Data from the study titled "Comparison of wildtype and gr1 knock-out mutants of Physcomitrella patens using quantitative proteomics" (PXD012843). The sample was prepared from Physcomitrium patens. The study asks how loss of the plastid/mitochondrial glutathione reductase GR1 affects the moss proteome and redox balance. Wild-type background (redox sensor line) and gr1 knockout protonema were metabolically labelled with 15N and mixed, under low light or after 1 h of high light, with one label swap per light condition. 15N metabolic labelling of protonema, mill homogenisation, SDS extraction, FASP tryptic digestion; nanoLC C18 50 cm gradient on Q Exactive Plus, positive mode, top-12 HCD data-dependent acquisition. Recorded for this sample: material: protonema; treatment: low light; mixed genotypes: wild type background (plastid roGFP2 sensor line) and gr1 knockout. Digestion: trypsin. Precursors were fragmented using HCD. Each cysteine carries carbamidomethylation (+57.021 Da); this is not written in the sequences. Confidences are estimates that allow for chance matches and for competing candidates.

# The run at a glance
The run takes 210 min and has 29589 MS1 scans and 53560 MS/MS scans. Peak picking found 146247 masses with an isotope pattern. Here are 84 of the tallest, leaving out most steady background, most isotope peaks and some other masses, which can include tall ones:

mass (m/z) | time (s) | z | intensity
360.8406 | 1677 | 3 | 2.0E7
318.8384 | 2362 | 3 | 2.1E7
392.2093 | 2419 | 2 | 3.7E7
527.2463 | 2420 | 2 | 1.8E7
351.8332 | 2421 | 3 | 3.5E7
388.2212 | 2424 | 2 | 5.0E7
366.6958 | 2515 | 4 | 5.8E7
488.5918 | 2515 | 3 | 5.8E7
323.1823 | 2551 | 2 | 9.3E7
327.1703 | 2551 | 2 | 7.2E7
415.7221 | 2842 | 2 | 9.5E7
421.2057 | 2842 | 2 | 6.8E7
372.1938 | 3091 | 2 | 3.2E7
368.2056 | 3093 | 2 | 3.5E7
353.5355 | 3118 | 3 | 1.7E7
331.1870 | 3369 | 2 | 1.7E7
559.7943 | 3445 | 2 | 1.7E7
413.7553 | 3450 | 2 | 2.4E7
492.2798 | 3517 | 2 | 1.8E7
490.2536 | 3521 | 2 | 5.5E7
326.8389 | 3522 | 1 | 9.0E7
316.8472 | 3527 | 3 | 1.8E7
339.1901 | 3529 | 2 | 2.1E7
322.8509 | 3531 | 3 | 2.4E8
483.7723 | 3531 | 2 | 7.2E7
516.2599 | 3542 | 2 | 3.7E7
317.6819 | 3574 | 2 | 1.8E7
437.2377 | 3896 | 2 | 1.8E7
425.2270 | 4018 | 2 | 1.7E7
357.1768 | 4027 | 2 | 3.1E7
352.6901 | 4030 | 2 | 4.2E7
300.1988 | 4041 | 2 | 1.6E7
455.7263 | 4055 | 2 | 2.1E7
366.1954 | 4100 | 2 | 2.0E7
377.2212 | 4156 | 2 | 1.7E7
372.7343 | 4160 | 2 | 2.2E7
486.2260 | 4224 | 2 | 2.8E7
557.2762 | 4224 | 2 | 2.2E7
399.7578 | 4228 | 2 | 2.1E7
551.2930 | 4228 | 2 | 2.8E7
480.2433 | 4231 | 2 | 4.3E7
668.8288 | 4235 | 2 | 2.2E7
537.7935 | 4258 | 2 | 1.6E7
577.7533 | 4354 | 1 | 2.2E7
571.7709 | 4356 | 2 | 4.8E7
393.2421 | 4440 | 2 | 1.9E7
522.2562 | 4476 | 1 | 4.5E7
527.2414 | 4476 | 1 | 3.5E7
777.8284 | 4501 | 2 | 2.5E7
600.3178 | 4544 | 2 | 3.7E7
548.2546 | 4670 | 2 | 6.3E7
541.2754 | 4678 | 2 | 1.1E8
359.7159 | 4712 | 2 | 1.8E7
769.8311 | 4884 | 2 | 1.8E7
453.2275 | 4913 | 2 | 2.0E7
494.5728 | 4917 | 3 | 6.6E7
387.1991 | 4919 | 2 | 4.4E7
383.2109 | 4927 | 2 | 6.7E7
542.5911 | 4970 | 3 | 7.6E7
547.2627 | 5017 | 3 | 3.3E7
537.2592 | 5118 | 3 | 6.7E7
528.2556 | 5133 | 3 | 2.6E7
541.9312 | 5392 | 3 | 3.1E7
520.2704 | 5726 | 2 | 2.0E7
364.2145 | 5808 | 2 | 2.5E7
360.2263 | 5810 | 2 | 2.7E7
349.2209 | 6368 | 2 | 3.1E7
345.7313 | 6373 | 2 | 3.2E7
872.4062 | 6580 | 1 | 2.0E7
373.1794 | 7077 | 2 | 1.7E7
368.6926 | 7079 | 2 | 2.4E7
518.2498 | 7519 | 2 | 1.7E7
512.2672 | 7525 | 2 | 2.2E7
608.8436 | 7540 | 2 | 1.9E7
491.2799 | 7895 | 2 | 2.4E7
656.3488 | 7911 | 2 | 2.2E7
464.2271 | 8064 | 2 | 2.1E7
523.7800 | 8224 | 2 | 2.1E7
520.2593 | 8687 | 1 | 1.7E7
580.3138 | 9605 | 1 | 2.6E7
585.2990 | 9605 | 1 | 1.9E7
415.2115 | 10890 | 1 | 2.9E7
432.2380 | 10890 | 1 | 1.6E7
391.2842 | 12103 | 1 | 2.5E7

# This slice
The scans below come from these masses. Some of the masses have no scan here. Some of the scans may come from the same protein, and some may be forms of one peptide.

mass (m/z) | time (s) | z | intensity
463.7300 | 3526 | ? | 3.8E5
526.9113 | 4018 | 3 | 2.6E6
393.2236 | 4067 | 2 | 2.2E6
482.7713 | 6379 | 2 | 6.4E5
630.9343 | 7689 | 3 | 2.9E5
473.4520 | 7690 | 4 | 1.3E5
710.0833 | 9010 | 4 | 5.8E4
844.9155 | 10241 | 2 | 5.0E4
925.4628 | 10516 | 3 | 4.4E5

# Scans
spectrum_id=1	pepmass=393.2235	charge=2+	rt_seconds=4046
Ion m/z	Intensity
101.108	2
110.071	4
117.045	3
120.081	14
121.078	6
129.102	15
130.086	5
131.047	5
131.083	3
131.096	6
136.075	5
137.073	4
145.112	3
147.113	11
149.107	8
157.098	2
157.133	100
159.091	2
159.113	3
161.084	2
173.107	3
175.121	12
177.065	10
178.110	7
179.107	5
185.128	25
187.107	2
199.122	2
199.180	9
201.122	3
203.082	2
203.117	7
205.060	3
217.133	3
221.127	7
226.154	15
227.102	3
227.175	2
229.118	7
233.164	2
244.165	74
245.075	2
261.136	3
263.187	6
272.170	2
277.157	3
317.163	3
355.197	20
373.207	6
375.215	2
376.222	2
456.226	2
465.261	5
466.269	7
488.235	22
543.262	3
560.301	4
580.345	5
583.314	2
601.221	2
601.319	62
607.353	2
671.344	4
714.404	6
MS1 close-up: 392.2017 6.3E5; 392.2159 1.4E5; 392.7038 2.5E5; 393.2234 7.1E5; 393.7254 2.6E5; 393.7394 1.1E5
Peaks accounted for: 147.113 y1 +K, 244.165 y2 +P, 373.207 y3 +E, 488.235 y4 +D, 601.319 y5 +L, 714.404 y6 +L, 185.128 b2 +AL, 129.102 y1-H2O, 130.086 y1-NH3, 226.154 y2-H2O, 355.197 y3-H2O, 583.314 y5-H2O, 157.133 a2, 199.180 int(LL-CO), 201.122 int(LD-CO), 227.102 int(EP), 227.175 int(LL), 229.118 int(LD), 245.075 int(DE), 101.108 immonium K
Plausible peptides:
  ALLDEPK [0.99]

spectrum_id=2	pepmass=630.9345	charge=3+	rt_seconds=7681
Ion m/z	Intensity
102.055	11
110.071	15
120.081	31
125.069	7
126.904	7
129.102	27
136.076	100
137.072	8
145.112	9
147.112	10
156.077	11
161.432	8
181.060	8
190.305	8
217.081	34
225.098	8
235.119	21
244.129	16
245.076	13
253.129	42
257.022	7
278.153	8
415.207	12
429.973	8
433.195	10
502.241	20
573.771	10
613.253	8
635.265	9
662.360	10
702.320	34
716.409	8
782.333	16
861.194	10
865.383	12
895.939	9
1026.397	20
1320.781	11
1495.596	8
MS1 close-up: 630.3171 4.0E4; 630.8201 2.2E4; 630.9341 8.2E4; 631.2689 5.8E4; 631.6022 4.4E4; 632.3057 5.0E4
Peaks accounted for: 147.112 y1 +K, 278.153 y2 +M, 415.207 y3 +H, 502.241 y4 +S, 702.320 y6 +AE, 865.383 y7 +Y, 433.195 y7^2+, 245.076 b2 +DE, 635.265 b5 +DKF, 782.333 b6 +F, 1026.397 b8 +ED, 129.102 y1-H2O, 217.081 a2, 225.098 int(SH), 244.129 int(DK), 102.055 immonium E, 110.071 immonium H, 120.081 immonium F, 136.076 immonium Y
Plausible peptides:
  DEDKFFEDYAESHMK [0.99]

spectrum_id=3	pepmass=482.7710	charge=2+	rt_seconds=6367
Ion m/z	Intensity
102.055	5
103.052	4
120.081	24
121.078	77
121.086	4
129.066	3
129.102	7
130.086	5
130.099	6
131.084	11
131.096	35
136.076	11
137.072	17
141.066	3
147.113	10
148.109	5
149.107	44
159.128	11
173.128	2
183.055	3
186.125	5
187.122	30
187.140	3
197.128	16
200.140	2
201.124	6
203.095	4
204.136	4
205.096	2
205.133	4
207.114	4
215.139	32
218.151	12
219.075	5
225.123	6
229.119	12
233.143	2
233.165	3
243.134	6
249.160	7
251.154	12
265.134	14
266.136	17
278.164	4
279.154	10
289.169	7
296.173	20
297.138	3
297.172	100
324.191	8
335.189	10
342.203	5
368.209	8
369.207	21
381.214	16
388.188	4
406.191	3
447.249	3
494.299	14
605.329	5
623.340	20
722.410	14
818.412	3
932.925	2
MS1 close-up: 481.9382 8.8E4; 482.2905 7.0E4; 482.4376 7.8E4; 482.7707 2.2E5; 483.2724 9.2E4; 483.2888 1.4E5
Peaks accounted for: 147.113 y1 +K, 218.151 y2 +A, 381.214 y3 +Y, 494.299 y4 +L, 623.340 y5 +E, 722.410 y6 +V, 243.134 b2 +EL, 342.203 b3 +V, 129.102 y1-H2O, 130.086 y1-NH3, 200.140 y2-H2O, 201.124 y2-NH3, 605.329 y5-H2O, 225.123 b2-H2O, 324.191 b3-H2O, 102.055 a1, 215.139 a2, 136.076 immonium Y
Plausible peptides:
  ELVELYAK [0.99]

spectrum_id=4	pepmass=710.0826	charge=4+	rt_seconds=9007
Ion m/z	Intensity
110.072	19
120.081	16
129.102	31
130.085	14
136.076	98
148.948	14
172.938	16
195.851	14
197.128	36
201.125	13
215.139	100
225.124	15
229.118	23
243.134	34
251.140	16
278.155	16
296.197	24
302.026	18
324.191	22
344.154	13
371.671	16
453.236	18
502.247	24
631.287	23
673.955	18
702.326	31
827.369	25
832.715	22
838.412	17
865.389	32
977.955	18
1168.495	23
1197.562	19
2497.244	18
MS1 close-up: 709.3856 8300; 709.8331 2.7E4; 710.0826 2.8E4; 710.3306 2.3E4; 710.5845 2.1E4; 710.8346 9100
Peaks accounted for: 278.155 y2 +MK, 502.247 y4 +SH, 631.287 y5 +E, 702.326 y6 +A, 865.389 y7 +Y, 243.134 b2 +EL, 129.102 y1-H2O, 130.085 y1-NH3, 225.124 b2-H2O, 324.191 b3-H2O, 453.236 b4-H2O, 977.955 b16-NH3^2+, 215.139 a2, 201.125 int(VE-CO), 229.118 int(VE), 110.072 immonium H, 120.081 immonium F, 136.076 immonium Y
Plausible peptides:
  ELVELYAKDEDKFFEDYAESHMK via the M+1 peak [0.90]

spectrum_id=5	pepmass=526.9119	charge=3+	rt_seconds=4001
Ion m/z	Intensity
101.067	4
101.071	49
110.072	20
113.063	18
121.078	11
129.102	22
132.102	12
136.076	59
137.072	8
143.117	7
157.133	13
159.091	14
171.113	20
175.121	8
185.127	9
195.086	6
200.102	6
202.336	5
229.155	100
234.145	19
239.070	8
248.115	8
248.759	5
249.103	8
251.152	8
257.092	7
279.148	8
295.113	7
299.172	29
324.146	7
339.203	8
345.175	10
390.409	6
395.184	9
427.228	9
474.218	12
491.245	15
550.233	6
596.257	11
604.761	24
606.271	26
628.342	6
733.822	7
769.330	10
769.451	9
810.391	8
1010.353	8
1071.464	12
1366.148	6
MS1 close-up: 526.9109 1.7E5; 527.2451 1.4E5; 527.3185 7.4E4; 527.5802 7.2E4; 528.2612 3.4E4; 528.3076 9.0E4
Peaks accounted for: 234.145 y2 +SK, 491.245 y4 +QE, 606.271 y5 +D, 769.330 y6 +Y, 1071.464 y10, 604.761 y11^2+ +H, 185.127 b2 +LA, 810.391 b8, 129.102 y1-H2O, 345.175 y3-H2O, 474.218 y4-NH3, 596.257 y11-NH3^2+, 157.133 a2, 395.184 int(AWH), 101.071 immonium Q, 110.072 immonium H, 136.076 immonium Y, 159.091 immonium W
Plausible peptides:
  LAWHGSGTYDQESK [0.99]

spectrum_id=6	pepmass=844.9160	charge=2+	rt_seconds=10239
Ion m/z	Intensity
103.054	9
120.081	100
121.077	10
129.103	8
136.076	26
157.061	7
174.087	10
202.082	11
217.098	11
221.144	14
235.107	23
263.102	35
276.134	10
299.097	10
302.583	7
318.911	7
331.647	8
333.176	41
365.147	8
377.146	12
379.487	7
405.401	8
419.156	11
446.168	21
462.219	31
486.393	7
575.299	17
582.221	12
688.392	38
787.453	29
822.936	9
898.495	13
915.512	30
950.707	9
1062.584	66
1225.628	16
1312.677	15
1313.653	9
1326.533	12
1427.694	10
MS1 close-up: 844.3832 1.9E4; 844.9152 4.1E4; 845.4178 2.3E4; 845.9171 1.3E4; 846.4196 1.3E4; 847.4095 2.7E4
Peaks accounted for: 333.176 y3 +GEK, 462.219 y4 +E, 575.299 y5 +L, 688.392 y6 +L, 787.453 y7 +V, 915.512 y8 +Q, 1062.584 y9 +F, 1225.628 y10 +Y, 1312.677 y11 +S, 263.102 b2 +FD, 377.146 b3 +N, 129.103 y1-H2O, 898.495 y8-NH3, 446.168 b4-H2O, 235.107 a2, 174.087 int(NS-CO), 202.082 int(NS), 276.134 int(FQ), 365.147 int(NSY), 120.081 immonium F, 136.076 immonium Y
Plausible peptides:
  FDNSYFQVLLEGEK [0.99]

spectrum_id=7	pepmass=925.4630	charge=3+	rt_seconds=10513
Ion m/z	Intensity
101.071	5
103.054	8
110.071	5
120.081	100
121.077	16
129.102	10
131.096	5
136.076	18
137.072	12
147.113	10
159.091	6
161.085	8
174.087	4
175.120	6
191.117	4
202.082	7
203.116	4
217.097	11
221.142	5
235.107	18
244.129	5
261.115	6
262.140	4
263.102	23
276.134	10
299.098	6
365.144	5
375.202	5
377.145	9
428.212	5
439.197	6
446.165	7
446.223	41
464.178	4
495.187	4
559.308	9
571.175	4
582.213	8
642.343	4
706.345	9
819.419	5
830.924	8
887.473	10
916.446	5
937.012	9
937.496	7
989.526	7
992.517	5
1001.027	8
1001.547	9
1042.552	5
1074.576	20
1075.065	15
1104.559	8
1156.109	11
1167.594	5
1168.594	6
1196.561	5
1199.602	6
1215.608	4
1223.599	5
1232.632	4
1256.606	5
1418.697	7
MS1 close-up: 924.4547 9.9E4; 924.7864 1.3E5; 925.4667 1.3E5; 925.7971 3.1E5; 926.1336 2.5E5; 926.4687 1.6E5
Relative to scan 6, the neutral mass is about 1085.55 Da heavier. Shared peaks include that scan's b2 and b3. Moved by the same mass: that scan's y3 to 1418.697 (y13 here).
Peaks accounted for: 147.113 y1 +K, 262.140 y2 +D, 446.223 y4 +PS, 559.308 y5 +L, 706.345 y6 +M[+15.9949], 819.419 y7 +I, 989.526 y9 +GL, 1104.559 y10 +D, 1232.632 y11 +K, 1418.697 y13 +GE, 830.924 y15^2+ +LE, 887.473 y16^2+ +L, 937.012 y17^2+ +V, 1001.027 y18^2+ +Q, 1074.576 y19^2+ +F, 1156.109 y20^2+ +Y, 1199.602 y21^2+ +S, 263.102 b2 +FD, 377.145 b3 +N, 464.178 b4 +S, 129.102 y1-H2O, 244.129 y2-H2O, 428.212 y4-H2O, 642.343 y6-CH4SO, 1215.608 y11-NH3, 992.517 y18-NH3^2+, 446.165 b4-H2O, 235.107 a2, 174.087 int(NS-CO), 202.082 int(NS), 276.134 int(FQ), 365.144 int(NSY), 375.202 int(FQV), 439.197 int(YFQ), 101.071 immonium Q, 120.081 immonium F, 136.076 immonium Y
Plausible peptides:
  FDNSYFQVLLEGEKDGLIM[+15.9949]LPSDK [0.99]

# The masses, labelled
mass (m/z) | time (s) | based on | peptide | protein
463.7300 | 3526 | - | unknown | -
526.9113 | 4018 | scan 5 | LAWHGSGTYDQESK | L-ascorbate peroxidase (A0A7I4C0D3)
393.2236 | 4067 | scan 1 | ALLDEPK | L-ascorbate peroxidase (A0A7I4C0D3)
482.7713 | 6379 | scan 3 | ELVELYAK | L-ascorbate peroxidase (A0A7I4C0D3)
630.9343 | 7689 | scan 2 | DEDKFFEDYAESHMK | L-ascorbate peroxidase (A0A7I4C0D3)
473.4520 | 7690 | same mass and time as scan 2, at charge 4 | DEDKFFEDYAESHMK | L-ascorbate peroxidase (A0A7I4C0D3)
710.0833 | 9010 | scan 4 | ELVELYAKDEDKFFEDYAESHMK via the M+1 peak | L-ascorbate peroxidase (A0A7I4C0D3)
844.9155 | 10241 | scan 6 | FDNSYFQVLLEGEK | L-ascorbate peroxidase (A0A7I4C0D3)
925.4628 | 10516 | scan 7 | FDNSYFQVLLEGEKDGLIM[+15.9949]LPSDK | L-ascorbate peroxidase (A0A7I4C0D3)

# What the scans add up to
- Scans 1, 2, 3, 4, 5, 6 and 7: 7 peptides of L-ascorbate peroxidase (LOC112273527, A0A7I4C0D3). These scans cover residues 42-55, 189-219 and 222-244 of its 253 residues.